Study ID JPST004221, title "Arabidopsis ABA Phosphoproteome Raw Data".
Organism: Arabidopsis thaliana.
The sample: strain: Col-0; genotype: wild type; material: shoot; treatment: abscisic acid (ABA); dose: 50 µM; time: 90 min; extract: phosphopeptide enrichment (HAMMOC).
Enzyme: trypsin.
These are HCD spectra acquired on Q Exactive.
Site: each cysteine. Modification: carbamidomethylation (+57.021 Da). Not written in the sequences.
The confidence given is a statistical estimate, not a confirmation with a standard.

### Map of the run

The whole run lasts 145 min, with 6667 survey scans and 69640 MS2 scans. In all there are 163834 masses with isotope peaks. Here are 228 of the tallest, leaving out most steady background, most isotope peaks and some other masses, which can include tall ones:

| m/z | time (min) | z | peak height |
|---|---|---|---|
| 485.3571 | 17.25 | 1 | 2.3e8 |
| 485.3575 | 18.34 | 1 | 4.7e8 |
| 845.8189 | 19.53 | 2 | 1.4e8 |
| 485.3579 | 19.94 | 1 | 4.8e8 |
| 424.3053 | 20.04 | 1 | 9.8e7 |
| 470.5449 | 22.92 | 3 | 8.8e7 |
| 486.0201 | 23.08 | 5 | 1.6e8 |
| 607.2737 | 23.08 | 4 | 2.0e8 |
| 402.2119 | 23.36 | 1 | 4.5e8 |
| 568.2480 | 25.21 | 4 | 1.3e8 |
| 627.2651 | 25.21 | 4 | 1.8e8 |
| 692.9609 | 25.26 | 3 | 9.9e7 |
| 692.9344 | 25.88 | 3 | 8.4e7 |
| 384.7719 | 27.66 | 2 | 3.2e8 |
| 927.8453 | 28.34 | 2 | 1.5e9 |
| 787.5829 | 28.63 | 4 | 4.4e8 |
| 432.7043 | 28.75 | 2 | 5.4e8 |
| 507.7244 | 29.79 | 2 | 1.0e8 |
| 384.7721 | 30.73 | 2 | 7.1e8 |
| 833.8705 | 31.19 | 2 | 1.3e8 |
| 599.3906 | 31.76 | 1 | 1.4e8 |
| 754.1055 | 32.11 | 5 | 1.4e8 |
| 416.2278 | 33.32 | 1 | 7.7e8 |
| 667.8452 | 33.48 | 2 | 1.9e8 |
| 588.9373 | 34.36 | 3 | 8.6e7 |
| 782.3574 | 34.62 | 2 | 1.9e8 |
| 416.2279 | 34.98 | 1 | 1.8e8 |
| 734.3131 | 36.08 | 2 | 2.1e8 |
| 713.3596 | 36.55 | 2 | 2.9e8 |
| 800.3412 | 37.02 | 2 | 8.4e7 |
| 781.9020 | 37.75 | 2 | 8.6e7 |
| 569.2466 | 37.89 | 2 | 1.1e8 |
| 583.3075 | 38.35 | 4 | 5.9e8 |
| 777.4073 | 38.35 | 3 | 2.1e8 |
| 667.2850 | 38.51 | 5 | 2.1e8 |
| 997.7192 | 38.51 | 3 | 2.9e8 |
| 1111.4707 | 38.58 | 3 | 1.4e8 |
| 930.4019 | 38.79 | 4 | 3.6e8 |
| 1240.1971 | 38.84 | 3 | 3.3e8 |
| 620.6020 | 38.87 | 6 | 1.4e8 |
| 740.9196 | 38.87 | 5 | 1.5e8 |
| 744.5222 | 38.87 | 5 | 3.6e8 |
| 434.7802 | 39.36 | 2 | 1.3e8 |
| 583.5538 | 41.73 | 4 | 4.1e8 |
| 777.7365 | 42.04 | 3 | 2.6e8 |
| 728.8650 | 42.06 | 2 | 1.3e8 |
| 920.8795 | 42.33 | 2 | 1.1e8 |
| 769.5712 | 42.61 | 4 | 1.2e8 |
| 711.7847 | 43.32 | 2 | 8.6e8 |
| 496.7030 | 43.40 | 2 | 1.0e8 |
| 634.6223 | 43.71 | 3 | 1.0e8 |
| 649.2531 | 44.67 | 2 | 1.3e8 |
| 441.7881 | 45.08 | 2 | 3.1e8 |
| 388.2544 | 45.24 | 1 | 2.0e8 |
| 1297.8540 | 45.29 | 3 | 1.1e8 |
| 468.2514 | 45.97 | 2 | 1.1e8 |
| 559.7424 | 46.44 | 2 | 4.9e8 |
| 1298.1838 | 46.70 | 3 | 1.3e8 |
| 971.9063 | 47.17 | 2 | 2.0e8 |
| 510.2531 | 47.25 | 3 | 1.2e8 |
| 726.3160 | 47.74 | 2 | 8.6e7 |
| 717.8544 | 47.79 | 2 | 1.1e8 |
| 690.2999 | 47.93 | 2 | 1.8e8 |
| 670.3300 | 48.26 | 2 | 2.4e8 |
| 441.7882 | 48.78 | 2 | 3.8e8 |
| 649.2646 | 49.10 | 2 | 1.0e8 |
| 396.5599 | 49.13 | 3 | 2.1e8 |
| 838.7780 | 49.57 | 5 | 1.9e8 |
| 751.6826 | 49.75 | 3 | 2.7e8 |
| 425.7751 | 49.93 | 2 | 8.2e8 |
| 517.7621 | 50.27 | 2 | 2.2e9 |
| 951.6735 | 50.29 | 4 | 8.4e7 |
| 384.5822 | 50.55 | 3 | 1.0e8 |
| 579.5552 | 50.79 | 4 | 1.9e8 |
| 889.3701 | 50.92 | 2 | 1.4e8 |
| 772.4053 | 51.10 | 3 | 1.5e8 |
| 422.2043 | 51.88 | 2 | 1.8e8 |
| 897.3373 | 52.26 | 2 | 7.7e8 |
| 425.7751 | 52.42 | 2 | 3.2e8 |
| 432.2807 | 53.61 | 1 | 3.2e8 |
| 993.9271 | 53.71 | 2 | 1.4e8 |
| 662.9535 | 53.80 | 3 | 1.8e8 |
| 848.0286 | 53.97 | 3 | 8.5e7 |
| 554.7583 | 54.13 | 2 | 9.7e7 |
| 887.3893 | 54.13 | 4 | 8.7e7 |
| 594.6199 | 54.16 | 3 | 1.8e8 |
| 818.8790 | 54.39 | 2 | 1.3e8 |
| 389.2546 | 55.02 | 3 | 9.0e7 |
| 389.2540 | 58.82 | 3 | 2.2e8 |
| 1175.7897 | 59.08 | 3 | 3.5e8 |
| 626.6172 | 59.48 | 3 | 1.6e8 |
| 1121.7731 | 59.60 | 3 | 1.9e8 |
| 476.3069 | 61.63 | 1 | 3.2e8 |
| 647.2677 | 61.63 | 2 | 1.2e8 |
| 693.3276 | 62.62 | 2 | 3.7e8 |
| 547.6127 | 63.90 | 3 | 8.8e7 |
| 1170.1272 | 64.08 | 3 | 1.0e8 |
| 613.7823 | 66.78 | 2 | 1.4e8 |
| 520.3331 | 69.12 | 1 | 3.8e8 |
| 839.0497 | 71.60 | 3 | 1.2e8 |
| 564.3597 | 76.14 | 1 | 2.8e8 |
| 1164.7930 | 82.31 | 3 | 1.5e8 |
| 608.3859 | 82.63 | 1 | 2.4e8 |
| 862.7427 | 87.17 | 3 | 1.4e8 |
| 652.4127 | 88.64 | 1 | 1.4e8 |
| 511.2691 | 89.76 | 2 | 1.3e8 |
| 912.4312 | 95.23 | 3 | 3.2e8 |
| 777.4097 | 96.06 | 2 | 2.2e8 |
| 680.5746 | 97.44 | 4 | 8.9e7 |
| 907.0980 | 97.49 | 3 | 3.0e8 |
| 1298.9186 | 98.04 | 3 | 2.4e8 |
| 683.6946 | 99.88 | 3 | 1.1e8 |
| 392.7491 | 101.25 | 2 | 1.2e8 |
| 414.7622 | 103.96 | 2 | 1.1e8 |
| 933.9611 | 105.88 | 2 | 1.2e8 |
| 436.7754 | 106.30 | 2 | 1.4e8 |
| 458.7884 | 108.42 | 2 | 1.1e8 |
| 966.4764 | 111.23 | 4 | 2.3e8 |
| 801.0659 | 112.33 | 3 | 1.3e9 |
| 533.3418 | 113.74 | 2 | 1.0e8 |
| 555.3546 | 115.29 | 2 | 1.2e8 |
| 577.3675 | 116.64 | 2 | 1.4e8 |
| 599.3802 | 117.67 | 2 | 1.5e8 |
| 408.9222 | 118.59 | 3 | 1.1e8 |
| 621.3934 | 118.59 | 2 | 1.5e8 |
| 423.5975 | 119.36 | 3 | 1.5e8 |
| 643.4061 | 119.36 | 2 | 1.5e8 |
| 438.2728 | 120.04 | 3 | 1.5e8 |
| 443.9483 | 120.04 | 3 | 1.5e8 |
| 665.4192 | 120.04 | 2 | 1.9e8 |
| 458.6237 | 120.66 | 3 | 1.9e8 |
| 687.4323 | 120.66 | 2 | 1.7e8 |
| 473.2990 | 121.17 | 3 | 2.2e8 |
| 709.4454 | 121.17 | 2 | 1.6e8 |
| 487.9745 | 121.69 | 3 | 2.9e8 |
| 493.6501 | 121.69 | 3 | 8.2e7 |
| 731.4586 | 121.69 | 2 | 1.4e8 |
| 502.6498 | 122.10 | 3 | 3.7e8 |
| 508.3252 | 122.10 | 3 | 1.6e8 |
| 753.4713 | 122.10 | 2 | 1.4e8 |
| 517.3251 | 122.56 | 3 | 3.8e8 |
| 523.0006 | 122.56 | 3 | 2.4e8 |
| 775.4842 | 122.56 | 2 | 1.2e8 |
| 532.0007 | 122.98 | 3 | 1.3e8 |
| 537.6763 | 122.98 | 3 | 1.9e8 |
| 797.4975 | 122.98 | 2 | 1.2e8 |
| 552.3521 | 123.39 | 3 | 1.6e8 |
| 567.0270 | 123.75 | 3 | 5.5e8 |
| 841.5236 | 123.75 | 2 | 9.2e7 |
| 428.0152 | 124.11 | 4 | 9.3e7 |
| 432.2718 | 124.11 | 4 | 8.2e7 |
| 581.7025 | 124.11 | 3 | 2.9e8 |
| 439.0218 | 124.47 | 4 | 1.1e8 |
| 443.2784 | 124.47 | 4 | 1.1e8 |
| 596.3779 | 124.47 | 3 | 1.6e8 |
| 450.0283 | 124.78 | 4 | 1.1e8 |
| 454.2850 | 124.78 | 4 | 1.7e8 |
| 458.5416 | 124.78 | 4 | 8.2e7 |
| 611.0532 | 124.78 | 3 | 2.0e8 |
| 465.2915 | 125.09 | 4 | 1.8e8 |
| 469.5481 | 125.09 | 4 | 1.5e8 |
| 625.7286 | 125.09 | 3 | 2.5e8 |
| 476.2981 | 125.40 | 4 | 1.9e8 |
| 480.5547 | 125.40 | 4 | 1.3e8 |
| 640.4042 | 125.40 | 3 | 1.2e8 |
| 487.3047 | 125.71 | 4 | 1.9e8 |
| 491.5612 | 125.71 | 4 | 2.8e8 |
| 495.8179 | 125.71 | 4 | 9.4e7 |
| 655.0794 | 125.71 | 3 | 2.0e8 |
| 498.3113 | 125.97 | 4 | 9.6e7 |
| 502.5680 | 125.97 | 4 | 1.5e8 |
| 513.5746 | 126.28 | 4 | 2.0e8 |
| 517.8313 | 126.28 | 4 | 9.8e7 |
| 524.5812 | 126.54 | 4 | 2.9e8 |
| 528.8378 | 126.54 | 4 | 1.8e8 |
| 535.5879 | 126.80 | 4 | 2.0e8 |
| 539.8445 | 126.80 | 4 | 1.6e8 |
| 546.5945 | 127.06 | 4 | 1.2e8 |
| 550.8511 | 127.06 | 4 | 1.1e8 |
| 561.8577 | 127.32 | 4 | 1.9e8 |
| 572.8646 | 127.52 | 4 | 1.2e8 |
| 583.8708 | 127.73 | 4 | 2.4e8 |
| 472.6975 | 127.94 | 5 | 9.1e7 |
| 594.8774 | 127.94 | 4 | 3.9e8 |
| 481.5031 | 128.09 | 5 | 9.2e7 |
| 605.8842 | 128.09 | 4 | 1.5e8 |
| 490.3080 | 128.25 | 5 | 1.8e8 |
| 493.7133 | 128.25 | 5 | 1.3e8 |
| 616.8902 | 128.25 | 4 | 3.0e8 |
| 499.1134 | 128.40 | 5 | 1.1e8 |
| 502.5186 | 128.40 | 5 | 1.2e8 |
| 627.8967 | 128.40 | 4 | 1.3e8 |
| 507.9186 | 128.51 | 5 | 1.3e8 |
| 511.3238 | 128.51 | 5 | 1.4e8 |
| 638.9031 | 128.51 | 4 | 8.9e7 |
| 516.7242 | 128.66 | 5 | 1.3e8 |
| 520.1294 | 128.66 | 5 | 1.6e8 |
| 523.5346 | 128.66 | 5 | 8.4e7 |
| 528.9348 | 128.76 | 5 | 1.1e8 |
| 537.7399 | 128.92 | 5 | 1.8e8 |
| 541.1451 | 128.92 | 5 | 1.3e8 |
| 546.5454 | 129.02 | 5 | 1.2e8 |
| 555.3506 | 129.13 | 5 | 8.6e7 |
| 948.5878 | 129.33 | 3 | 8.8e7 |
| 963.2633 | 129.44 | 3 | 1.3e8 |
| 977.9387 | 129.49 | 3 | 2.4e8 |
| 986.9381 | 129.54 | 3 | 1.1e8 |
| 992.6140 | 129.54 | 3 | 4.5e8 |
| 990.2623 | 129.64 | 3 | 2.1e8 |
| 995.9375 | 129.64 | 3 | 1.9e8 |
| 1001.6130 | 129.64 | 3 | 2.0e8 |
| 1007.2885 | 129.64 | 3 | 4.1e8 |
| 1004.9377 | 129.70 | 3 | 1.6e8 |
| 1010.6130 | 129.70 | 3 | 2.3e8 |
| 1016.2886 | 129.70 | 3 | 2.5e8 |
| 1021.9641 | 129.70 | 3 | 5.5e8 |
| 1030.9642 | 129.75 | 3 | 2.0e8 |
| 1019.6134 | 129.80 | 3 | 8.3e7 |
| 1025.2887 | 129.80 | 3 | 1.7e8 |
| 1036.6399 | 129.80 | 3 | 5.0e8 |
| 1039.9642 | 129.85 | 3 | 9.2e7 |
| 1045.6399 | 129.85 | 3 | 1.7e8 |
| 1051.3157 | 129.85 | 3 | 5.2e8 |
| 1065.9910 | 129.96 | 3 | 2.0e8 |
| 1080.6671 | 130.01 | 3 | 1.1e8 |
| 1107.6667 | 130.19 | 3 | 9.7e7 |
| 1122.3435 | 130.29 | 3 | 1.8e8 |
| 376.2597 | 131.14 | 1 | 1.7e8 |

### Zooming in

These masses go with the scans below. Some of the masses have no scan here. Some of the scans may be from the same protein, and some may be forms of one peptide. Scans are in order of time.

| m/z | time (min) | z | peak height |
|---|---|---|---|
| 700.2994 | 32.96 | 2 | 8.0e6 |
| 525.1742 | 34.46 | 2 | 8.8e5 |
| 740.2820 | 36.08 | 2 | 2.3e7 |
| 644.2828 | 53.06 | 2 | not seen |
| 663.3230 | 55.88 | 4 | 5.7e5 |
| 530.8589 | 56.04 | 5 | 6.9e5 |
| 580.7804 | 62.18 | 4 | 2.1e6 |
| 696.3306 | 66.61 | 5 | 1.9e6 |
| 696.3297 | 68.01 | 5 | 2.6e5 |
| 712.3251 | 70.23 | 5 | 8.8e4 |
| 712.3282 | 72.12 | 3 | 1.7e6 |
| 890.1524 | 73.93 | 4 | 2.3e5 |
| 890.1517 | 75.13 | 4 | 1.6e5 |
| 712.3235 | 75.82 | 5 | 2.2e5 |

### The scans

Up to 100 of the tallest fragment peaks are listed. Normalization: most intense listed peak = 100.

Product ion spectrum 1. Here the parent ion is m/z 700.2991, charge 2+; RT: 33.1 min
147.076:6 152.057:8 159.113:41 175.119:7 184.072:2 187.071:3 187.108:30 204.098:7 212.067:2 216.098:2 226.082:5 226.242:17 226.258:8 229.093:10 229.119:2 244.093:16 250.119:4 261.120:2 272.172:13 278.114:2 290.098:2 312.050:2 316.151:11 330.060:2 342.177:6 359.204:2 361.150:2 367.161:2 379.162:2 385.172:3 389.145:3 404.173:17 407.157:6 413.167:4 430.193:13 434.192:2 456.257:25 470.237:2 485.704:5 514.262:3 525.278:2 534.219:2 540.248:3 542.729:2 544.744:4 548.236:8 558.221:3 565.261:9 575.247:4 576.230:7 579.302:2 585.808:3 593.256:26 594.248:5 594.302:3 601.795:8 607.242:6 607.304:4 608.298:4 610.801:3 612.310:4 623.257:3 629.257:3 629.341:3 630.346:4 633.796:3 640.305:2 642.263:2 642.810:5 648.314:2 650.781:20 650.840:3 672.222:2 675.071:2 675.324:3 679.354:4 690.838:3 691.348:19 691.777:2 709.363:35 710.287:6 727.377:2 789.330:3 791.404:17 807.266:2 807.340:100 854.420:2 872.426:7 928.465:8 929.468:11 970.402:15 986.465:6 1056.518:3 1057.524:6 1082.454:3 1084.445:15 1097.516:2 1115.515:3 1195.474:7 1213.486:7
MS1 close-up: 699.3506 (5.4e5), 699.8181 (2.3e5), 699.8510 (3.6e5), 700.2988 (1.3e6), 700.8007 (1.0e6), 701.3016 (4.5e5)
What each peak is: y7 (807.34), a2 (159.11), y7-H3PO4 (709.36), b2 (187.11), b5 (593.26), y4 (456.26), y7 2+ (404.17), int(EN) (244.09), y9 (1084.45), y8 (970.40), b4 (430.19), y2 (272.17), b3 (316.15), a5 (565.26), y1 (175.12), b5-NH3 (576.23), y10-H2O (1195.47), y10 (1213.49), y8-H3PO4 (872.43), y3-NH3 (342.18), y6 (710.29), y9-H3PO4 (986.47), y10 2+ (607.24), int(ENY) (407.16), int(EN-H2O) (226.08), y8 2+ (485.70), y6-H3PO4 (612.31), b5-H2O (575.25), int(NY-CO) (250.12), b4-NH3 (413.17), y10-H3PO4 (1115.52), y7-H2O (789.33), y5 (623.26), int(ENY-H2O) (389.15), y3 (359.20), y5-H3PO4 (525.28), y9 2+ (542.73), int(NY) (278.11), y9-NH3 2+ (534.22), int(VE) (229.12), int(EN-CO) (216.10)
Best candidate: SVENYPSS(+79.97)PSPR
P(correct): 0.98
Other contenders: none close
Protein: MLO-like protein 2 (MLO2, Q9SXB6)

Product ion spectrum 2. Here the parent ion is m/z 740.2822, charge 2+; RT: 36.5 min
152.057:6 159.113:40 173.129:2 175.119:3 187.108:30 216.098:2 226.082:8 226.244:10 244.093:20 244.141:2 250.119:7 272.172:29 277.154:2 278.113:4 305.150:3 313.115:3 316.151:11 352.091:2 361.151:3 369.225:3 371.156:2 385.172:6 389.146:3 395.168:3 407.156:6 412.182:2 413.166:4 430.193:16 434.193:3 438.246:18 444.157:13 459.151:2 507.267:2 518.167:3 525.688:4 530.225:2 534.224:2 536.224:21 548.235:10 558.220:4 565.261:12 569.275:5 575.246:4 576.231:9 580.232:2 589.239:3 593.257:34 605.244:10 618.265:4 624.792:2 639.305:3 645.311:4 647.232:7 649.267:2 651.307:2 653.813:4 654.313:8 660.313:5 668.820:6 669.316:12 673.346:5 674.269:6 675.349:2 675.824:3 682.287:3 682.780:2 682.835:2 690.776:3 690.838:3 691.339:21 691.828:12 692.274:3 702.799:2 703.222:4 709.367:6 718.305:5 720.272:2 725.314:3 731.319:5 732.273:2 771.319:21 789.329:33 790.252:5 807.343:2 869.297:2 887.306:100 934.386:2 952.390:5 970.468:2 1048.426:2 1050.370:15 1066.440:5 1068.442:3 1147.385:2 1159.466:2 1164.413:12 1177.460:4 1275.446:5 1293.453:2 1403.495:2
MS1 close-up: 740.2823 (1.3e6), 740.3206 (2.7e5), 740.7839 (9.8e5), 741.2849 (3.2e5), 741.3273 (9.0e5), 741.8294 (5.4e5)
Relative to scan 1, the neutral mass is about 79.97 Da heavier. Recurring here: scan 1's b2, b3, b4, b5, y1 and y2. Moved by the same mass, divided by the ion's charge: scan 1's y4 to 536.22, y5 to 703.22, y6 to 790.25, y7 to 887.31, y7 2+ to 444.16.
What each peak is: y7 (887.31), a2 (159.11), b5 (593.26), y7-H3PO4 (789.33), b2 (187.11), y2 (272.17), y4 (536.22), int(EN) (244.09), y4-H3PO4 (438.25), b4 (430.19), y8 (1050.37), y7 2+ (444.16), y9 (1164.41), a5 (565.26), b3 (316.15), y5-H3PO4 (605.24), b5-NH3 (576.23), int(EN-H2O) (226.08), y10 2+ (647.23), int(NY-CO) (250.12), int(ENY) (407.16), y8-H3PO4 (952.39), y6 (790.25), y9-H3PO4 (1066.44), y10-H2O (1275.45), b5-H2O (575.25), y8 2+ (525.69), y5 (703.22), int(NY) (278.11), b4-NH3 (413.17), y6-H3PO4 (692.27), y7-H3PO4 2+ (395.17), int(ENY-H2O) (389.15), y1 (175.12), y10 (1293.45), y7-H2O (869.30), int(PSS(+79.97)) (352.09), b4-H2O (412.18), int(EN-CO) (216.10), y9-NH3 (1147.39)
Best candidate: SVENYPSS(+79.97)PS(+79.97)PR
P(correct): 0.99
Other contenders: none close
Protein: MLO-like protein 2 (MLO2, Q9SXB6)

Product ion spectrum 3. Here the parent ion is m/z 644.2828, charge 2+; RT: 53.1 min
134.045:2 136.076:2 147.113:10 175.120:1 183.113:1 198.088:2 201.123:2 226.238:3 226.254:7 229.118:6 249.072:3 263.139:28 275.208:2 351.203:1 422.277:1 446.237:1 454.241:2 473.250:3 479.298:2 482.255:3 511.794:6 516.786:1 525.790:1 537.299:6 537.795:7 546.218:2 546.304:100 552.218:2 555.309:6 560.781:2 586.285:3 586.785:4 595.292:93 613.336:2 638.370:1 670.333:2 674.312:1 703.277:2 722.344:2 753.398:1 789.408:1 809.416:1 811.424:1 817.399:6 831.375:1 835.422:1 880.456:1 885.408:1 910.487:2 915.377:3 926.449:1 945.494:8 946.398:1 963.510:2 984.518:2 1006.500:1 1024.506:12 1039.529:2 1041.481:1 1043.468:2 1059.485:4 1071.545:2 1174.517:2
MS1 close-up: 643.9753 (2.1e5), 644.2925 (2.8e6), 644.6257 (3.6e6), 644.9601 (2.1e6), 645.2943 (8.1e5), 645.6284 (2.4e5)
What each peak is: p-H3PO4 2+ (595.29), y1 (147.11), y8-H3PO4 2+ (511.79), b7-H3PO4 (915.38), y8 2+ (560.78), b8-H3PO4 (1043.47), y2 (275.21), b4 (552.22), b4-H3PO4 (454.24), y5-H3PO4 (638.37), y3 (422.28), b2-H3PO4 (183.11), y6-H3PO4 (753.40)
Best candidate: S(+79.97)LRDFS(+79.97)FKK
P(correct): 0.99
Other contenders: none close
Protein: MLO-like protein 2 (MLO2, Q9SXB6)

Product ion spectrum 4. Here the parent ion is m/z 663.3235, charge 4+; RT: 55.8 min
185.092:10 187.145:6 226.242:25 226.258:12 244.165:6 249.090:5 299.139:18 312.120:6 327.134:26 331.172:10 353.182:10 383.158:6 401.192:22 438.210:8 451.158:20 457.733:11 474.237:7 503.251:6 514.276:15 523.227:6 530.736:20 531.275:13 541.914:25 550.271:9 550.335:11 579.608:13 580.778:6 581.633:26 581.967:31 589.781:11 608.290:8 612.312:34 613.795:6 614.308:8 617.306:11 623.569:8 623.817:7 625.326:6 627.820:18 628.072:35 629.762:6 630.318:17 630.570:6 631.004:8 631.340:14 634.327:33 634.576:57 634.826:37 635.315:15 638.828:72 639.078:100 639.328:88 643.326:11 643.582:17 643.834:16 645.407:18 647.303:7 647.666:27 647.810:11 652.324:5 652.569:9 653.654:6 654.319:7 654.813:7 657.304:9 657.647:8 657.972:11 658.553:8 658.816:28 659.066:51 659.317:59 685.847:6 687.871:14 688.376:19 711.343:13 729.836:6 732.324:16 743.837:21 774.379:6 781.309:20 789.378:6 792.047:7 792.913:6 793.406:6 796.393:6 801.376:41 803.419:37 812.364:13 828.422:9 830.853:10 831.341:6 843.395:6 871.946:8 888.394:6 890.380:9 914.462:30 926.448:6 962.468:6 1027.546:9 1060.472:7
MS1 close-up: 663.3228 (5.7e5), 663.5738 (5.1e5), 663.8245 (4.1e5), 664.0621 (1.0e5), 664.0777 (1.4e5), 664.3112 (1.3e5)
What each peak is: p-H3PO4 4+ M+1 (639.08), p-H3PO4 4+ M+2 (639.33), p-H3PO4 4+ (638.83), p-NH3 4+ M+1 (659.32), p-NH3 4+ (659.07), y6 (801.38), y14 2+ (803.42), b6-H3PO4 (612.31), y15 3+ M+1 (581.97), y7 (914.46), p-H2O 4+ (658.82), y17 3+ (647.67), y15 3+ (581.63), b15 3+ (541.91), y6 2+ (401.19), b14 2+ (743.84), y11 2+ M+1 (688.38), y8 2+ (514.28), y11 2+ (687.87), b15 2+ (812.36), b16 3+ (579.61), b17 3+ (617.31), y7 2+ (457.73), b12-H3PO4 2+ (589.78), b3 (331.17), b8-H2O (890.38), y8 (1027.55), y4 (550.27), y15 2+ (871.95), b9-H3PO4 2+ (474.24), b9 2+ (523.23), y20 4+ (580.78), b12-H2O 2+ (629.76)
Best candidate: SSRPTT(+79.97)PTHGSSPIHLLHNFNNR
P(correct): 0.35
Other contenders: SSRPT(+79.97)TPTHGSSPIHLLHNFNNR [0.20]; SSRPTTPT(+79.97)HGSSPIHLLHNFNNR [0.20]; SSRPTTPTHGSS(+79.97)PIHLLHNFNNR [0.05]
Protein: MLO-like protein 2 (MLO2, Q9SXB6), if the peptide is right

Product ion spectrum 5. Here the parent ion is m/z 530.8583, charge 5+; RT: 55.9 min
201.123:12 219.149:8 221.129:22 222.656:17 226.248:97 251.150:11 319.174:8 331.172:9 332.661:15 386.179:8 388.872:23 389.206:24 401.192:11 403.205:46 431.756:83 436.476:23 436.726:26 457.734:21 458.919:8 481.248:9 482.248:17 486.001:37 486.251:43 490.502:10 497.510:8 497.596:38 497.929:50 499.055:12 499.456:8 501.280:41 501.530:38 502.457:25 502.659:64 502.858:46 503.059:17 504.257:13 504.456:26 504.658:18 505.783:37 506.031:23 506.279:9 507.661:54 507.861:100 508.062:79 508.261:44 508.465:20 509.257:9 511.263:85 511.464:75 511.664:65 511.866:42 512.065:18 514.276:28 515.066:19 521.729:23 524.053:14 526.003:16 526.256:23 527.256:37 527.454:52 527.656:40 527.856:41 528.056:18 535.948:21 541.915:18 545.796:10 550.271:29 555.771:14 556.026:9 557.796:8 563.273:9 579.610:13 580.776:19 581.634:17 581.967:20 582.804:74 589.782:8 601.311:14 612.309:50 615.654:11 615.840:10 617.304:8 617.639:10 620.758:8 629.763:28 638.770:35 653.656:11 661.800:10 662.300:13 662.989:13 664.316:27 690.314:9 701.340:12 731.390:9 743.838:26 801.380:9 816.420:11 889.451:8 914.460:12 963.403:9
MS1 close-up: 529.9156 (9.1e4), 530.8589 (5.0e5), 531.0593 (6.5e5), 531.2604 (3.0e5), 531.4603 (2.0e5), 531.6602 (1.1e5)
What each peak is: p-H3PO4 5+ (511.26), p-H3PO4 5+ M+1 (511.46), y9 2+ (582.80), p-H3PO4 5+ M+2 (511.66), p-NH3 5+ (527.45), b6-H3PO4 (612.31), y3 (403.21), p-H3PO4 5+ M+3 (511.87), p-NH3 5+ M+2 (527.86), p-NH3 5+ M+1 (527.66), p-H2O 5+ (527.26), b12 2+ (638.77), y4 (550.27), y8 2+ (514.28), b12-H2O 2+ (629.76), y5 (664.32), b14 2+ (743.84), y9 3+ M+1 (389.21), y9 3+ (388.87), y7 2+ (457.73), y14 3+ (535.95), y15 3+ M+1 (581.97), p-NH3 5+ M+3 (528.06), b15 3+ (541.92), y15 3+ (581.63), y5 2+ (332.66), b18 3+ (662.99), b16 3+ (579.61), y7 (914.46), y6 2+ (401.19), b17 3+ M+1 (617.64), b3 (331.17), y6 (801.38), y12 2+ (731.39), y11 3+ (458.92), b17 3+ (617.30), b12-H3PO4 2+ (589.78), y3-NH3 (386.18)
Best candidate: SSRPTT(+79.97)PTHGSSPIHLLHNFNNR
P(correct): 0.40
Other contenders: SSRPT(+79.97)TPTHGSSPIHLLHNFNNR [0.40]; S(+79.97)SRPTTPTHGSSPIHLLHNFNNR [0.10]; SS(+79.97)RPTTPTHGSSPIHLLHNFNNR [0.05]
Protein: MLO-like protein 2 (MLO2, Q9SXB6)

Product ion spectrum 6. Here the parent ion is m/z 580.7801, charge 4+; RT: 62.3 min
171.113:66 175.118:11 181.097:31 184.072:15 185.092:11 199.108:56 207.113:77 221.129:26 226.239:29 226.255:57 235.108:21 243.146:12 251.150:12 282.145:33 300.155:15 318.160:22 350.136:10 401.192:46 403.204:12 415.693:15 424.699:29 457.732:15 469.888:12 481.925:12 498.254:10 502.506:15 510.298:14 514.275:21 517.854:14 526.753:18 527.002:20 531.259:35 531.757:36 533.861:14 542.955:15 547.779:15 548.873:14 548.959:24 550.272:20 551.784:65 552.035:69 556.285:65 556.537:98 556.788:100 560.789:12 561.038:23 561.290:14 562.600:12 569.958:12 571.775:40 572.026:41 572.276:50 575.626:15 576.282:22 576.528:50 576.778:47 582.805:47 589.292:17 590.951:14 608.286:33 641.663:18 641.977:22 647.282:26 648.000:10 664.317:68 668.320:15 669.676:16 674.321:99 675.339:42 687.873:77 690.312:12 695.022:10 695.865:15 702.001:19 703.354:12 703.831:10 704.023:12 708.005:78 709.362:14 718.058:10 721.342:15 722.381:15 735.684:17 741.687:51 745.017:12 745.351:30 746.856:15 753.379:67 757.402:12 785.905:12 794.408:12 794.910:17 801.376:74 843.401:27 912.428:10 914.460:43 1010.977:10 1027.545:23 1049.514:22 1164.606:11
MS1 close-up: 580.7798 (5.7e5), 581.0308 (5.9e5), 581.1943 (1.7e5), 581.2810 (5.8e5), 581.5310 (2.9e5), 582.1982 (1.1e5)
What each peak is: p-H3PO4 4+ M+2 (556.79), y17 3+ (674.32), p-H3PO4 4+ M+1 (556.54), y18 3+ (708.01), y11 2+ (687.87), y6 (801.38), y5 (664.32), a2 (171.11), p-H3PO4 4+ (556.29), b2 (199.11), y19 3+ (741.69), p-NH3 4+ (576.53), p-NH3 4+ M+1 (576.78), y9 2+ (582.81), y6 2+ (401.19), y7 (914.46), y18 4+ (531.26), y15 3+ (608.29), b3-H2O (282.15), b2-H2O (181.10), b9-H3PO4 2+ (424.70), y14 2+ (843.40), b12 2+ (647.28), y8 (1027.55), b6 2+ (318.16), p-H2O 4+ (576.28), y16 3+ (641.98), y8 2+ (514.28), y4 (550.27), y14-H3PO4 2+ M+1 (794.91), b3 (300.16), y12-H3PO4 2+ (722.38), y7 2+ (457.73), b16 3+ (590.95), y14-H3PO4 2+ (794.41), int(IH) (251.15), y3 (403.20), y14 3+ (562.60), y9 (1164.61), y1 (175.12), b5 (498.25), b13 2+ (703.83), y17 2+ (1010.98)
Best candidate: PTTPTHGSS(+79.97)PIHLLHNFNNR
P(correct): 0.95
Other contenders: none close
Protein: MLO-like protein 2 (MLO2, Q9SXB6)

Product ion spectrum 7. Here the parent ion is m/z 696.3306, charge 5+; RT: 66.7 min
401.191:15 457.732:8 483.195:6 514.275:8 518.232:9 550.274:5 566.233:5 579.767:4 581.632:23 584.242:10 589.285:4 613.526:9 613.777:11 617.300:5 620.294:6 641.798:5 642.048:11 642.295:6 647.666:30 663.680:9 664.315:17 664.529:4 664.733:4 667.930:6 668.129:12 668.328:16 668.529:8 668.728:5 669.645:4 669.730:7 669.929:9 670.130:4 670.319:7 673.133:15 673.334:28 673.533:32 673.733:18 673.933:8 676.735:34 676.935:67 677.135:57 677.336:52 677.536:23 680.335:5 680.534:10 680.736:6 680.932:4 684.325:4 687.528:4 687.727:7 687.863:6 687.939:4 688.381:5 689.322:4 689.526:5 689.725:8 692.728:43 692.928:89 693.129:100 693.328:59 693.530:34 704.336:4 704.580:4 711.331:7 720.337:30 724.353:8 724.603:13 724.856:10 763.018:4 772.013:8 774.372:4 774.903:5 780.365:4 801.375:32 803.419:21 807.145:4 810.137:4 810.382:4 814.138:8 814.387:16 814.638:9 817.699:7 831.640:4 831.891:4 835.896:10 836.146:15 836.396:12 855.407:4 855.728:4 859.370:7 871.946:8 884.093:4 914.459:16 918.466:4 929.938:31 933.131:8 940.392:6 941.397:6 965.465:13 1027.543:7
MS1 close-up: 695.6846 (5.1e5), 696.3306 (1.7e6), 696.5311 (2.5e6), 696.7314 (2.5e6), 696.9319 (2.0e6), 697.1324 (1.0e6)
What each peak is: p-NH3 5+ M+1 (693.13), p-NH3 5+ (692.93), p-H3PO4 5+ M+1 (676.94), p-NH3 5+ M+2 (693.33), p-H3PO4 5+ M+2 (677.14), p-H3PO4 5+ M+3 (677.34), p-H2O 5+ (692.73), p-NH3 5+ M+3 (693.53), p-H3PO4 5+ (676.74), y6 (801.38), y17 3+ (647.67), b14-H3PO4 2+ (720.34), y15 3+ (581.63), y14 2+ (803.42), y5 (664.32), y7 (914.46), y6 2+ (401.19), y25 3+ (965.47), b6 (584.24), y8 2+ (514.28), y15 2+ (871.95), b22 3+ (772.01), y7 2+ (457.73), y8 (1027.54), b16-H2O 2+ (859.37), b23 3+ (817.70), b5 (483.20), y4 (550.27), y13 2+ (774.90), b6-H2O (566.23), b11 2+ (579.77), y23 3+ (884.09)
Best candidate: HSGSNTPFSSRPTT(+79.97)PTHGSSPIHLLHNFNNR
P(correct): 0.45
Other contenders: HSGSNTPFS(+79.97)SRPTTPTHGSSPIHLLHNFNNR [0.15]; HSGSNTPFSS(+79.97)RPTTPTHGSSPIHLLHNFNNR [0.10]; HSGSNTPFSSRPT(+79.97)TPTHGSSPIHLLHNFNNR [0.10]
Protein: MLO-like protein 2 (MLO2, Q9SXB6)
Likely co-fragmented peptide: ILPRPPDNQLCYVGGDNR (3+, m/z 695.35): y5 (518.23), y6 (617.30), y7 (780.37), y8 (940.39)

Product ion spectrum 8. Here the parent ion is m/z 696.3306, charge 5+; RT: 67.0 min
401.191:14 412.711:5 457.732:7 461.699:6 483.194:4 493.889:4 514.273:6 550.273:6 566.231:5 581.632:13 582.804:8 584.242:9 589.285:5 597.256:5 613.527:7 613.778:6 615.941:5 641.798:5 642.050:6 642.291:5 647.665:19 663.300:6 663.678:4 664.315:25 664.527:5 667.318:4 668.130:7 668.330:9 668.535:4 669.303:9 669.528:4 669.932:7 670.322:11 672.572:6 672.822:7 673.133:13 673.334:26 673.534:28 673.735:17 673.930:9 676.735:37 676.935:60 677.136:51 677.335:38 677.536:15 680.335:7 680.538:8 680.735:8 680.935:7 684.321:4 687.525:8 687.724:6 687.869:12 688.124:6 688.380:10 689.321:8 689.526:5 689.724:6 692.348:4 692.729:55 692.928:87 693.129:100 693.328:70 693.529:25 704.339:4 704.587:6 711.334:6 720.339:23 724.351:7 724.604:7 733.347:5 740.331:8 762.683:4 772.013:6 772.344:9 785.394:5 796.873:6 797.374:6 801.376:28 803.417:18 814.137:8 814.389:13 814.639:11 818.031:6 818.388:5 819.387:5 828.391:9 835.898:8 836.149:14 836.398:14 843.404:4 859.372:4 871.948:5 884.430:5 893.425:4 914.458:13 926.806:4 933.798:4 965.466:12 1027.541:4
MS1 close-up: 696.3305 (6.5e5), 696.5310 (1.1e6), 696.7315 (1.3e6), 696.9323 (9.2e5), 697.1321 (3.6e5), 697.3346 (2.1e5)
What each peak is: p-NH3 5+ M+1 (693.13), p-NH3 5+ (692.93), p-NH3 5+ M+2 (693.33), p-H3PO4 5+ M+1 (676.94), p-H2O 5+ (692.73), p-H3PO4 5+ M+2 (677.14), p-H3PO4 5+ M+3 (677.34), p-H3PO4 5+ (676.74), y6 (801.38), p-NH3 5+ M+3 (693.53), y5 (664.32), b14-H3PO4 2+ (720.34), y17 3+ (647.67), y14 2+ (803.42), y6 2+ (401.19), y15 3+ (581.63), y7 (914.46), y11 2+ (687.87), y25 3+ (965.47), b22 3+ M+1 (772.34), b6 (584.24), y9 2+ (582.80), y7 2+ (457.73), y8 2+ (514.27), y4 (550.27), b22 3+ (772.01), b16-H3PO4 2+ (819.39), y15 2+ (871.95), b6-H2O (566.23), b5 (483.19), y8 (1027.54), b16-H2O 2+ (859.37)
Best candidate: HSGSNTPFSSRPTT(+79.97)PTHGSSPIHLLHNFNNR
P(correct): 0.20
Other contenders: HSGSNTPFS(+79.97)SRPTTPTHGSSPIHLLHNFNNR [0.20]; HSGSNT(+79.97)PFSSRPTTPTHGSSPIHLLHNFNNR [0.20]; HSGSNTPFSS(+79.97)RPTTPTHGSSPIHLLHNFNNR [0.20]
Protein: MLO-like protein 2 (MLO2, Q9SXB6), if the peptide is right

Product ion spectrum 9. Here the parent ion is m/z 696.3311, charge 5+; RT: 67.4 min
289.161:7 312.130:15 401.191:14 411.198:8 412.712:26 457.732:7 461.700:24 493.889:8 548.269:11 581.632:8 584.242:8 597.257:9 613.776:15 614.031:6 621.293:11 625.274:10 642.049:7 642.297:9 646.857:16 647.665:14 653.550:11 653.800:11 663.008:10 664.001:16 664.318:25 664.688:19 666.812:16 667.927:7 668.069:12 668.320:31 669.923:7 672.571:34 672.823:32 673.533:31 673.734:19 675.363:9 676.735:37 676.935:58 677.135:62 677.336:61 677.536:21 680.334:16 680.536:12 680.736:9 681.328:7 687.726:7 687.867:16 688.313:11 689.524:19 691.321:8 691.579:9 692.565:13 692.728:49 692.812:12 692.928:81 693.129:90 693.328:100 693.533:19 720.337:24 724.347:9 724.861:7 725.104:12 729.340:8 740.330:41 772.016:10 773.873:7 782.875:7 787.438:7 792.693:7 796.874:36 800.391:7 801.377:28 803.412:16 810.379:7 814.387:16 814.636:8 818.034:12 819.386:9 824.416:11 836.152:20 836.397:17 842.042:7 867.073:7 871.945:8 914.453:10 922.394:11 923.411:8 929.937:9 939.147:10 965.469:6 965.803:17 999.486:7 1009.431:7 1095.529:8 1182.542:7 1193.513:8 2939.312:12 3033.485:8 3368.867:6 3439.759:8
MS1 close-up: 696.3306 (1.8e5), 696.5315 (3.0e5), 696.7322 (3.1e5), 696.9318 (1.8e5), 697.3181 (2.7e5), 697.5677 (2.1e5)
What each peak is: p-NH3 5+ M+2 (693.33), p-NH3 5+ M+1 (693.13), p-NH3 5+ (692.93), p-H3PO4 5+ M+2 (677.14), p-H3PO4 5+ M+3 (677.34), p-H3PO4 5+ M+1 (676.94), p-H2O 5+ (692.73), p-H3PO4 5+ (676.74), y6 (801.38), y5 (664.32), b14-H3PO4 2+ (720.34), p-NH3 5+ M+3 (693.53), y25 3+ M+1 (965.80), y14 2+ (803.41), y11 2+ (687.87), y17 3+ (647.67), y6 2+ (401.19), y7 (914.45), b22 3+ (772.02), b16-H3PO4 2+ (819.39), b6 (584.24), y15 3+ (581.63), y15 2+ (871.95), y7 2+ (457.73), y2 (289.16), y25 3+ (965.47)
Best candidate: HSGSNTPFS(+79.97)SRPTTPTHGSSPIHLLHNFNNR
P(correct): 0.15
Other contenders: HSGSNT(+79.97)PFSSRPTTPTHGSSPIHLLHNFNNR [0.15]; HS(+79.97)GSNTPFSSRPTTPTHGSSPIHLLHNFNNR [0.15]; HSGSNTPFSSRPTT(+79.97)PTHGSSPIHLLHNFNNR [0.15]
Protein: MLO-like protein 2 (MLO2, Q9SXB6), if the peptide is right

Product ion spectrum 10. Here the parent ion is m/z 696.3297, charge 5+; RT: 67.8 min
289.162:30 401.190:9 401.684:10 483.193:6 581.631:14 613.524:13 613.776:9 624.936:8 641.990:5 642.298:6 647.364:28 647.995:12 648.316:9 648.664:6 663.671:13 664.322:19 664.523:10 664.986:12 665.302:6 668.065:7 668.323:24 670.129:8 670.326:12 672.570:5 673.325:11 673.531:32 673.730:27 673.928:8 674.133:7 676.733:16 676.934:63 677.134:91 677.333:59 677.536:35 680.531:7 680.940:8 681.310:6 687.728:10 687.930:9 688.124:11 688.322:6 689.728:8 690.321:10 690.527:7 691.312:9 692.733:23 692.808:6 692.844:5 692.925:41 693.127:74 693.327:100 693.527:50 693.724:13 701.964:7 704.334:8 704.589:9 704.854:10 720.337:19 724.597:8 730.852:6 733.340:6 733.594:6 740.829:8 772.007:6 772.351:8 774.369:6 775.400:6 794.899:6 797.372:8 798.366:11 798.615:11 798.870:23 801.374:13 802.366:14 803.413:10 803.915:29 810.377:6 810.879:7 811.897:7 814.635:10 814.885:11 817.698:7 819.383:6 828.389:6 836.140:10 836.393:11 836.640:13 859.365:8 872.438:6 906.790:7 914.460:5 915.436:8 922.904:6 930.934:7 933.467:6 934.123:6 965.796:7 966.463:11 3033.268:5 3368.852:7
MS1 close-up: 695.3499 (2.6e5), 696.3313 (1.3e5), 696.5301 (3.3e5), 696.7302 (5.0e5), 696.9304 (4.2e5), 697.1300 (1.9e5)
Against scan 6, the neutral mass is about 1157.52 Da heavier. The peaks in common include that scan's y5, y6, y6 2+ and y7.
What each peak is: p-NH3 5+ M+2 (693.33), p-NH3 5+ M+1 (693.13), p-NH3 5+ M+3 (693.53), p-NH3 5+ (692.93), y2 (289.16), p-H2O 5+ (692.73), b14-H3PO4 2+ (720.34), y5 (664.32), p-H3PO4 5+ (676.73), y15 3+ (581.63), y6 (801.37), y14 2+ (803.41), y6 2+ (401.19), b16-H2O 2+ (859.37), b17 3+ (624.94), b20 3+ (701.96), b23 3+ (817.70), b22 3+ (772.01), y14-NH3 2+ (794.90), b5 (483.19), b16-H3PO4 2+ (819.38), y7 (914.46)
Best candidate: HSGSNT(+79.97)PFSSRPTTPTHGSSPIHLLHNFNNR
P(correct): 0.75
Other contenders: none close
Protein: MLO-like protein 2 (MLO2, Q9SXB6), if the peptide is right

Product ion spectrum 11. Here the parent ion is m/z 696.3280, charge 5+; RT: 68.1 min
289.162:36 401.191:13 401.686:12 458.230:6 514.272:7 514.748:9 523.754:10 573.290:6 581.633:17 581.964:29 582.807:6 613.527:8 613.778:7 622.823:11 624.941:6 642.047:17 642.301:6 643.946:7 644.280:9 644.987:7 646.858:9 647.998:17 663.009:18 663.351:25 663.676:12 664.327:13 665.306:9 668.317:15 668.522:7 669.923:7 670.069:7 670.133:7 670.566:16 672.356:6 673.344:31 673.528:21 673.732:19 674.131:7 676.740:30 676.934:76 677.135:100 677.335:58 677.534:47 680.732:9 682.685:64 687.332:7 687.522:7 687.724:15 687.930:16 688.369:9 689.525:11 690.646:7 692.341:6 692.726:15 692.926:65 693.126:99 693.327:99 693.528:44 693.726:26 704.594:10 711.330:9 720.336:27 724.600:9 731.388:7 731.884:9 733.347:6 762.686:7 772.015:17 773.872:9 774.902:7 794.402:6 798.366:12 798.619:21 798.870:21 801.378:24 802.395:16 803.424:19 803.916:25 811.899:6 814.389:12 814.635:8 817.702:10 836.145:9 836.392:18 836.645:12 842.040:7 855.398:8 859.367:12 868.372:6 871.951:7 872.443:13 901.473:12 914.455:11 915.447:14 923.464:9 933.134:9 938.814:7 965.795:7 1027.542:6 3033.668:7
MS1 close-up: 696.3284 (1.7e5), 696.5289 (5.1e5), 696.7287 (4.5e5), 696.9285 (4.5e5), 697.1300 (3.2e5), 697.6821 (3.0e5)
What each peak is: p-NH3 5+ M+2 (693.33), p-NH3 5+ M+1 (693.13), p-NH3 5+ (692.93), p-NH3 5+ M+3 (693.53), y2 (289.16), p-H3PO4 5+ (676.74), y15 3+ M+1 (581.96), b14-H3PO4 2+ (720.34), y6 (801.38), y14 2+ (803.42), b22 3+ (772.02), y15 3+ (581.63), p-H2O 5+ (692.73), y5 (664.33), y6 2+ (401.19), b16-H2O 2+ (859.37), y7 (914.46), b23 3+ (817.70), b18 3+ M+1 (644.28), y12 2+ M+1 (731.88), b24 3+ (855.40), y25 3+ (938.81), y12 2+ (731.39), y8 2+ (514.27), y15 2+ (871.95), b18 3+ (643.95), y13 2+ (774.90), y9 2+ (582.81), y8 (1027.54), y14-H2O 2+ (794.40), b16 2+ (868.37), b17 3+ (624.94)
Best candidate: HSGSNT(+79.97)PFSSRPTTPTHGSSPIHLLHNFNNR
P(correct): 0.35
Other contenders: HS(+79.97)GSNTPFSSRPTTPTHGSSPIHLLHNFNNR [0.35]; HSGS(+79.97)NTPFSSRPTTPTHGSSPIHLLHNFNNR [0.15]
Protein: MLO-like protein 2 (MLO2, Q9SXB6)

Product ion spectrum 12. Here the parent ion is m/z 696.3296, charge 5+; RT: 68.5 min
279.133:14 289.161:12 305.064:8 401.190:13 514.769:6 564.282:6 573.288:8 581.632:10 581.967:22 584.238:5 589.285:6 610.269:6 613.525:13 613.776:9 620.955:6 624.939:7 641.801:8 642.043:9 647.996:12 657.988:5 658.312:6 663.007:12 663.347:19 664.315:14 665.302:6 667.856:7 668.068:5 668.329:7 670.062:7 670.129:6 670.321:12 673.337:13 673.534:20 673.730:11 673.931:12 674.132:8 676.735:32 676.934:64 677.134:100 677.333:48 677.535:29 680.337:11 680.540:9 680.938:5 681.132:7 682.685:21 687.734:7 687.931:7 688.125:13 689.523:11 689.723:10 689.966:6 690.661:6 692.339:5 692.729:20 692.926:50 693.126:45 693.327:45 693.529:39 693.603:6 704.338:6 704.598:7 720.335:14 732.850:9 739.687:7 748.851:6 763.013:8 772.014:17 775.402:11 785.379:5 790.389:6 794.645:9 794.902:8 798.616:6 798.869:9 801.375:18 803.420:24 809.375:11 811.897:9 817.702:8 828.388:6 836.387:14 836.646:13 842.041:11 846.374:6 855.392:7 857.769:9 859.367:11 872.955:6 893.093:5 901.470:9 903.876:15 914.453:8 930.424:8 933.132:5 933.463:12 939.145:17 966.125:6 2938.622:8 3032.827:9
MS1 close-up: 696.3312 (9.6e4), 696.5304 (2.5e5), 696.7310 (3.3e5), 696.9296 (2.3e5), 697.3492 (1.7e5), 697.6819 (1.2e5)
What each peak is: p-H3PO4 5+ M+2 (677.13), p-H3PO4 5+ M+1 (676.93), p-NH3 5+ (692.93), p-H3PO4 5+ M+3 (677.33), p-NH3 5+ M+2 (693.33), p-NH3 5+ M+1 (693.13), p-NH3 5+ M+3 (693.53), p-H3PO4 5+ (676.74), y14 2+ (803.42), p-H2O 5+ (692.73), y6 (801.38), b22 3+ (772.01), b14-H3PO4 2+ (720.34), y5 (664.32), y6 2+ (401.19), y2 (289.16), b16-H2O 2+ (859.37), y15 3+ (581.63), b2 (305.06), b23 3+ (817.70), y7 (914.45), y14-NH3 2+ (794.90), b17 3+ (624.94), b24 3+ (855.39), b25 3+ (893.09)
Best candidate: HS(+79.97)GSNTPFSSRPTTPTHGSSPIHLLHNFNNR
P(correct): 0.40
Other contenders: HSGSNT(+79.97)PFSSRPTTPTHGSSPIHLLHNFNNR [0.15]; HSGSNTPFSSRPTT(+79.97)PTHGSSPIHLLHNFNNR [0.10]; HSGSNTPFS(+79.97)SRPTTPTHGSSPIHLLHNFNNR [0.05]
Protein: MLO-like protein 2 (MLO2, Q9SXB6), if the peptide is right

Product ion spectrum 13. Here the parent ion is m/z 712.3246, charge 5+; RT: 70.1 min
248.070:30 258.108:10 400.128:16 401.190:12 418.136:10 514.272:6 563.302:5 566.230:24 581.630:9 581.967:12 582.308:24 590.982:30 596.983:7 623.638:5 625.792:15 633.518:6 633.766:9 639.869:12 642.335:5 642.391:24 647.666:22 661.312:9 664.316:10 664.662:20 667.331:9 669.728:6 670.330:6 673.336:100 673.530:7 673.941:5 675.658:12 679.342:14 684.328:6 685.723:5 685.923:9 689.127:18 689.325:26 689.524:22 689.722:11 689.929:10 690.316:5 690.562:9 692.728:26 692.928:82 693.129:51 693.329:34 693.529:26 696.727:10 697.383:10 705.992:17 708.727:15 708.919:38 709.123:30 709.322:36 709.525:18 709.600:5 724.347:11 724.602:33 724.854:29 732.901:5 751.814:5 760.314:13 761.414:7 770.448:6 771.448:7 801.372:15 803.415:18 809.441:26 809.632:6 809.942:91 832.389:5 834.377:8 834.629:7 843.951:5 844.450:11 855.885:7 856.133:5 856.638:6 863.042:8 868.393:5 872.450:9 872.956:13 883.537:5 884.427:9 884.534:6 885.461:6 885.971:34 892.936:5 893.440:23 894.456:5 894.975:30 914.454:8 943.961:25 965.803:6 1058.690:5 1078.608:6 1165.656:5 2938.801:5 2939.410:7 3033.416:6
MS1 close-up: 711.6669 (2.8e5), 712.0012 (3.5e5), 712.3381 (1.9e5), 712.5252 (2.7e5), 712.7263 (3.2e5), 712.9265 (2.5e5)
What each peak is: p-H3PO4 5+ M+1 (692.93), p-H3PO4 5+ M+2 (693.13), p-NH3 5+ (708.92), p-NH3 5+ M+2 (709.32), p-H3PO4 5+ M+3 (693.33), p-NH3 5+ M+1 (709.12), p-H3PO4 5+ (692.73), b6-H3PO4 (566.23), y17 3+ (647.67), p-NH3 5+ M+3 (709.53), y14 2+ (803.42), y6 (801.37), p-H2O 5+ (708.73), b14-H3PO4 2+ (760.31), y15 3+ M+1 (581.97), y6 2+ (401.19), y5 (664.32), y15 3+ (581.63), y7 (914.45), y8 2+ (514.27)
Best candidate: HSGSNT(+79.97)PFSSRPTT(+79.97)PTHGSSPIHLLHNFNNR
P(correct): 0.20
Other contenders: HS(+79.97)GSNTPFSSRPTT(+79.97)PTHGSSPIHLLHNFNNR [0.10]; HSGSNT(+79.97)PFSS(+79.97)RPTTPTHGSSPIHLLHNFNNR [0.10]; HSGSNT(+79.97)PFS(+79.97)SRPTTPTHGSSPIHLLHNFNNR [0.05]
Protein: MLO-like protein 2 (MLO2, Q9SXB6), if the peptide is right

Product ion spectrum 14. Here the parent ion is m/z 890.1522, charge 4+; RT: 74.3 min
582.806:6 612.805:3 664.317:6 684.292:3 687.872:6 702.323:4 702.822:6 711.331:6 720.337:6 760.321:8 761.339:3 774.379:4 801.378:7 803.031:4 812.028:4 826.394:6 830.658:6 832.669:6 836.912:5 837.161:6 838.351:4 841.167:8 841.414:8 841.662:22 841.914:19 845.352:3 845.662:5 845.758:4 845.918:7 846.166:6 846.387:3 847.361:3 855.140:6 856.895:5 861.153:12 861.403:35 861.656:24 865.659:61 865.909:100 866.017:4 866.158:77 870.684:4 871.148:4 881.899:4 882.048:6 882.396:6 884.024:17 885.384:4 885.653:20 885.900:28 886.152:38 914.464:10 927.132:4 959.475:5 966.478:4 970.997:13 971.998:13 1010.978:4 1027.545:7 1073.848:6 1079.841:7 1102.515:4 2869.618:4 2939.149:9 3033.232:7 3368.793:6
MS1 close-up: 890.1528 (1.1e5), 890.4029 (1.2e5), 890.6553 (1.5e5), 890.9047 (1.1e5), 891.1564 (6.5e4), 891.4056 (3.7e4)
What each peak is: none
Best candidate: none found

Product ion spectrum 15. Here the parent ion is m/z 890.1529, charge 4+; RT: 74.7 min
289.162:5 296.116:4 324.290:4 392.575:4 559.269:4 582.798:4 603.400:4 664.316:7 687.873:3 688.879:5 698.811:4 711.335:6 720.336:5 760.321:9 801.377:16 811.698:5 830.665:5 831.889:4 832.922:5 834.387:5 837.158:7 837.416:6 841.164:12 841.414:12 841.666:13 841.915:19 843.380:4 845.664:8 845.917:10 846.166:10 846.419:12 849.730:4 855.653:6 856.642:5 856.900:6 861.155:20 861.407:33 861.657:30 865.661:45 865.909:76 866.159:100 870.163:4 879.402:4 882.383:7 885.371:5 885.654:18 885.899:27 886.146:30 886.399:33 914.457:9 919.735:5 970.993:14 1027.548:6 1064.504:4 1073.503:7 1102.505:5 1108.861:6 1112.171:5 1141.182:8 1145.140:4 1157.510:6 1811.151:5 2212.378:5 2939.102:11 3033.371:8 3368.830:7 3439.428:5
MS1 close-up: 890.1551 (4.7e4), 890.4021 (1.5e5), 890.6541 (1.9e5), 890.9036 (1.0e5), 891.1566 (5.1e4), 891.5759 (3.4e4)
What each peak is: p-H3PO4 4+ M+2 (866.16), p-H3PO4 4+ M+1 (865.91), p-H3PO4 4+ (865.66), p-NH3 4+ M+2 (886.40), p-NH3 4+ M+1 (886.15), p-NH3 4+ (885.90), p-H2O 4+ (885.65), y6 (801.38), y17 2+ (970.99), b14-H3PO4 2+ (760.32), y7 (914.46), y5 (664.32), y8 (1027.55), y2 (289.16), b25 3+ (919.74), y9 2+ (582.80), y11 2+ (687.87)
Best candidate: HS(+79.97)GSNT(+79.97)PFSSRPTTPTHGSSPIHLLHNFNNR
P(correct): 0.20
Other contenders: HSGSNT(+79.97)PFSSRPTT(+79.97)PTHGSSPIHLLHNFNNR [0.10]; HSGS(+79.97)NT(+79.97)PFSSRPTTPTHGSSPIHLLHNFNNR [0.10]; HS(+79.97)GSNTPFSSRPTT(+79.97)PTHGSSPIHLLHNFNNR [0.05]
Protein: MLO-like protein 2 (MLO2, Q9SXB6), if the peptide is right

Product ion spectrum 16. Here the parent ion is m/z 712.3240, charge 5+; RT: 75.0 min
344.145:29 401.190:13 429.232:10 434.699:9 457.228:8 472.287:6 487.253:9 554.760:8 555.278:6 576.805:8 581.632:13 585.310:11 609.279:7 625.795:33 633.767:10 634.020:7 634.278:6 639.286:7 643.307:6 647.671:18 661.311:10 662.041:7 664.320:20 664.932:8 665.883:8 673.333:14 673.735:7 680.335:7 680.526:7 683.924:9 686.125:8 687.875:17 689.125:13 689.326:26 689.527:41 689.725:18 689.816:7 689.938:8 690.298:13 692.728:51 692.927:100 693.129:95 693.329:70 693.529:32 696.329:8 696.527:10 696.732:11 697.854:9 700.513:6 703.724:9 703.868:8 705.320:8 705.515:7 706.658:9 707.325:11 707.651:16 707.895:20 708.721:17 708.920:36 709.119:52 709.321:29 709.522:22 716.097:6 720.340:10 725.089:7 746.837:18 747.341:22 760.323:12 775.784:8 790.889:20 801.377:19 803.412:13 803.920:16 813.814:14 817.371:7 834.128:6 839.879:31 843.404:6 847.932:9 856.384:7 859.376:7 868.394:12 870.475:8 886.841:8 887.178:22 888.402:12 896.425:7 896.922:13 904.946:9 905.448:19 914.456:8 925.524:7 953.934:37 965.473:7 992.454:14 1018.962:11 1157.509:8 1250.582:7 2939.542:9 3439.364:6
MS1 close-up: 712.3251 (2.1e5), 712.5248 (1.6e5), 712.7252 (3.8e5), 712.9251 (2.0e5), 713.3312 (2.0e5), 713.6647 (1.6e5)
What each peak is: p-H3PO4 5+ M+1 (692.93), p-H3PO4 5+ M+2 (693.13), p-H3PO4 5+ M+3 (693.33), p-NH3 5+ M+1 (709.12), p-H3PO4 5+ (692.73), p-NH3 5+ (708.92), p-NH3 5+ M+2 (709.32), p-NH3 5+ M+3 (709.52), y5 (664.32), y6 (801.38), y17 3+ (647.67), p-H2O 5+ (708.72), y11 2+ (687.88), y14 2+ M+1 (803.92), y15 3+ (581.63), y6 2+ (401.19), y14 2+ (803.41), b14-H3PO4 2+ (760.32), y7 (914.46), b16-H3PO4 2+ (859.38)
Best candidate: HS(+79.97)GSNT(+79.97)PFSSRPTTPTHGSSPIHLLHNFNNR
P(correct): 0.15
Other contenders: HSGS(+79.97)NT(+79.97)PFSSRPTTPTHGSSPIHLLHNFNNR [0.05]; HSGSNT(+79.97)PFSSRPTT(+79.97)PTHGSSPIHLLHNFNNR [0.05]
Protein: MLO-like protein 2 (MLO2, Q9SXB6), if the peptide is right

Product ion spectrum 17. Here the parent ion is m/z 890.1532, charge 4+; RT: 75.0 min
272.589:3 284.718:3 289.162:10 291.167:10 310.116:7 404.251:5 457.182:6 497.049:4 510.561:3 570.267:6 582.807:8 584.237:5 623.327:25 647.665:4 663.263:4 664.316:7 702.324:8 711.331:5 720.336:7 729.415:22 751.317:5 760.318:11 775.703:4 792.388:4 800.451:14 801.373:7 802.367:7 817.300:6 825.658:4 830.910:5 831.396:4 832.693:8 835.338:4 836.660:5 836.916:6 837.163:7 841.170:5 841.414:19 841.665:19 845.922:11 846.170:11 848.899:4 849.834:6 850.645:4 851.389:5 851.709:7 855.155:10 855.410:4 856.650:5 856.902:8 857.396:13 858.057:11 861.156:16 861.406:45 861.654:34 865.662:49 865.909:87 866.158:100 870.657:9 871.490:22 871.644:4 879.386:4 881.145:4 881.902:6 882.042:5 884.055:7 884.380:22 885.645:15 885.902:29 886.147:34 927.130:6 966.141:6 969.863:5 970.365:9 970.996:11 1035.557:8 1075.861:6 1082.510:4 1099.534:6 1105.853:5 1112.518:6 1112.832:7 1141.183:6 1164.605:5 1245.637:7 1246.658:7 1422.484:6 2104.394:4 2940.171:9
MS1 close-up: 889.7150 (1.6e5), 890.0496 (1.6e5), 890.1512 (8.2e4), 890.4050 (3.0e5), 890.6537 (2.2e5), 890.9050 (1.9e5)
What each peak is: none
Best candidate: unassigned

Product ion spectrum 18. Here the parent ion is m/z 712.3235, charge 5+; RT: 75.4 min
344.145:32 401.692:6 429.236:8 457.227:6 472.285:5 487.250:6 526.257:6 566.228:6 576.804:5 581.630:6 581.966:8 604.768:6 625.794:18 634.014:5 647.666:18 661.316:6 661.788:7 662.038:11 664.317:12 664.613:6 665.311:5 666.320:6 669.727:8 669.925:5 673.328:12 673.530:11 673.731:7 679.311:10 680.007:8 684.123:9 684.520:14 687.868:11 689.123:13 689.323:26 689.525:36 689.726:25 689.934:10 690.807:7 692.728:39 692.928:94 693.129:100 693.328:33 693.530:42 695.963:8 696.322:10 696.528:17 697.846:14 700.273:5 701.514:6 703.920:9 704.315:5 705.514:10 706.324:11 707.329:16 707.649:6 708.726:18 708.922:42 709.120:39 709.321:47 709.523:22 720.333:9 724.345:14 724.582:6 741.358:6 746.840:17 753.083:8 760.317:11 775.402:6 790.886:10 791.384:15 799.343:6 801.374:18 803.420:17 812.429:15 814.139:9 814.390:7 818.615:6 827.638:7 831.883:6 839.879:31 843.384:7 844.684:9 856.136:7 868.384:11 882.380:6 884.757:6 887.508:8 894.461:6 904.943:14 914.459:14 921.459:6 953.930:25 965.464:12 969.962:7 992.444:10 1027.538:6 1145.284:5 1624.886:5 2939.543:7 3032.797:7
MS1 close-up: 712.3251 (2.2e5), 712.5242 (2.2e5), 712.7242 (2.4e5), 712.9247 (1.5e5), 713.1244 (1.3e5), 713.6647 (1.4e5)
What each peak is: p-H3PO4 5+ M+2 (693.13), p-H3PO4 5+ M+1 (692.93), p-NH3 5+ M+2 (709.32), p-NH3 5+ (708.92), p-H3PO4 5+ (692.73), p-NH3 5+ M+1 (709.12), p-H3PO4 5+ M+3 (693.33), p-NH3 5+ M+3 (709.52), y17 3+ (647.67), y6 (801.37), p-H2O 5+ (708.73), y14 2+ (803.42), y7 (914.46), y5 (664.32), y25 3+ (965.46), b14-H3PO4 2+ (760.32), y11 2+ (687.87), y15 3+ M+1 (581.97), y15 3+ (581.63), y8 (1027.54), b6-H3PO4 (566.23)
Best candidate: HSGSNT(+79.97)PFSSRPTT(+79.97)PTHGSSPIHLLHNFNNR
P(correct): 0.10
Other contenders: HSGSNT(+79.97)PFSS(+79.97)RPTTPTHGSSPIHLLHNFNNR [0.05]; HSGSNT(+79.97)PFSSRPTTPTHGSS(+79.97)PIHLLHNFNNR [0.05]; HS(+79.97)GSNTPFSSRPTT(+79.97)PTHGSSPIHLLHNFNNR [0.05]
Protein: MLO-like protein 2 (MLO2, Q9SXB6), if the peptide is right

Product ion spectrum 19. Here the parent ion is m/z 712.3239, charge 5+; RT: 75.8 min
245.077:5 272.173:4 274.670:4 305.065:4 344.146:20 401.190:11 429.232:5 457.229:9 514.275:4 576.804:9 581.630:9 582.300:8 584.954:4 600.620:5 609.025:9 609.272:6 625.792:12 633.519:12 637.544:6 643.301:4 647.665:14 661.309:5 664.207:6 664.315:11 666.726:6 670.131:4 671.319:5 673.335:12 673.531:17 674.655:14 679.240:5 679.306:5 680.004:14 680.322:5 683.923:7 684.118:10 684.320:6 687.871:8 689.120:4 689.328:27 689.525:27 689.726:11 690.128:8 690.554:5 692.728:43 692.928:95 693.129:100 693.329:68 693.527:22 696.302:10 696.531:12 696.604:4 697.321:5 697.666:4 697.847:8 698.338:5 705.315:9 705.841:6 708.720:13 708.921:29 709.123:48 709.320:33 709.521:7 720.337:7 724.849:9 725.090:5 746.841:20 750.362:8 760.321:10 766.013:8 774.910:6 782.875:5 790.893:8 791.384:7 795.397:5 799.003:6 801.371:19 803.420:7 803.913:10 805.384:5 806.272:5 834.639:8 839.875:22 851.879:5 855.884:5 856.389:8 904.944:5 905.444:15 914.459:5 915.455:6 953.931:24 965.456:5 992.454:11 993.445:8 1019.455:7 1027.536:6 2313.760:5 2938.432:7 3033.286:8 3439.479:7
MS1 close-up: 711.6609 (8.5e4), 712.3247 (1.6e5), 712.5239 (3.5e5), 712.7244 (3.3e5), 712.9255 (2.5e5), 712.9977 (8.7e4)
What each peak is: p-H3PO4 5+ M+2 (693.13), p-H3PO4 5+ M+1 (692.93), p-H3PO4 5+ M+3 (693.33), p-NH3 5+ M+1 (709.12), p-H3PO4 5+ (692.73), p-NH3 5+ M+2 (709.32), p-NH3 5+ (708.92), y6 (801.37), y17 3+ (647.67), p-H2O 5+ (708.72), y5 (664.32), y6 2+ (401.19), b14-H3PO4 2+ (760.32), y15 3+ (581.63), y11 2+ (687.87), p-NH3 5+ M+3 (709.52), y14 2+ (803.42), y13 2+ (774.91), y8 (1027.54), b6 (664.21), y25 3+ (965.46), y7 (914.46), y8 2+ (514.28), b2 (305.07)
Best candidate: HS(+79.97)GSNTPFSSRPTT(+79.97)PTHGSSPIHLLHNFNNR
P(correct): 0.15
Other contenders: HS(+79.97)GSNTPFSS(+79.97)RPTTPTHGSSPIHLLHNFNNR [0.10]; HS(+79.97)GSNTPFS(+79.97)SRPTTPTHGSSPIHLLHNFNNR [0.10]; HS(+79.97)GSNTPFSSRPTTPT(+79.97)HGSSPIHLLHNFNNR [0.10]
Protein: MLO-like protein 2 (MLO2, Q9SXB6), if the peptide is right

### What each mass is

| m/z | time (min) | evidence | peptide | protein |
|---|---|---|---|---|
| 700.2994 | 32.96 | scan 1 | SVENYPSS(+79.97)PSPR | MLO2 |
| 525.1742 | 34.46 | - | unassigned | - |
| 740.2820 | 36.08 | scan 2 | SVENYPSS(+79.97)PS(+79.97)PR | MLO2 |
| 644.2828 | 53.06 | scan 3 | S(+79.97)LRDFS(+79.97)FKK | MLO2 |
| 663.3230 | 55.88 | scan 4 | SSRPTT(+79.97)PTHGSSPIHLLHNFNNR (only a guess) | MLO2, if the peptide is right |
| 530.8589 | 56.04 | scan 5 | SSRPTT(+79.97)PTHGSSPIHLLHNFNNR (site uncertain) | MLO2 |
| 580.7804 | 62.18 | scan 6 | PTTPTHGSS(+79.97)PIHLLHNFNNR | MLO2 |
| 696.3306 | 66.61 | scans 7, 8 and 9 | HSGSNTPFSSRPTT(+79.97)PTHGSSPIHLLHNFNNR (site uncertain) | MLO2 |
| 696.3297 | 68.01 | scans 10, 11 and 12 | HSGSNT(+79.97)PFSSRPTTPTHGSSPIHLLHNFNNR (uncertain) | MLO2, if the peptide is right |
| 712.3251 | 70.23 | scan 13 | HSGSNT(+79.97)PFSSRPTT(+79.97)PTHGSSPIHLLHNFNNR (only a guess) | MLO2, if the peptide is right |
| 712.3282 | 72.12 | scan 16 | HS(+79.97)GSNT(+79.97)PFSSRPTTPTHGSSPIHLLHNFNNR (only a guess) | MLO2, if the peptide is right |
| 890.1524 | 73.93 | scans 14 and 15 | HS(+79.97)GSNT(+79.97)PFSSRPTTPTHGSSPIHLLHNFNNR (only a guess) | MLO2, if the peptide is right |
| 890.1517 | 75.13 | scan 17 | unassigned | - |
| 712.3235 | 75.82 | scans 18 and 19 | HS(+79.97)GSNTPFSSRPTT(+79.97)PTHGSSPIHLLHNFNNR (only a guess) | MLO2, if the peptide is right |

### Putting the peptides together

- Scans 1, 2, 3, 5, 6, 7 and 11: 5 peptides of MLO-like protein 2 (MLO2, Q9SXB6). These scans cover residues 472-514 and 565-573 of its 573 residues. Scans 4, 8, 9, 10, 12, 13, 15, 16, 18 and 19 may belong here too.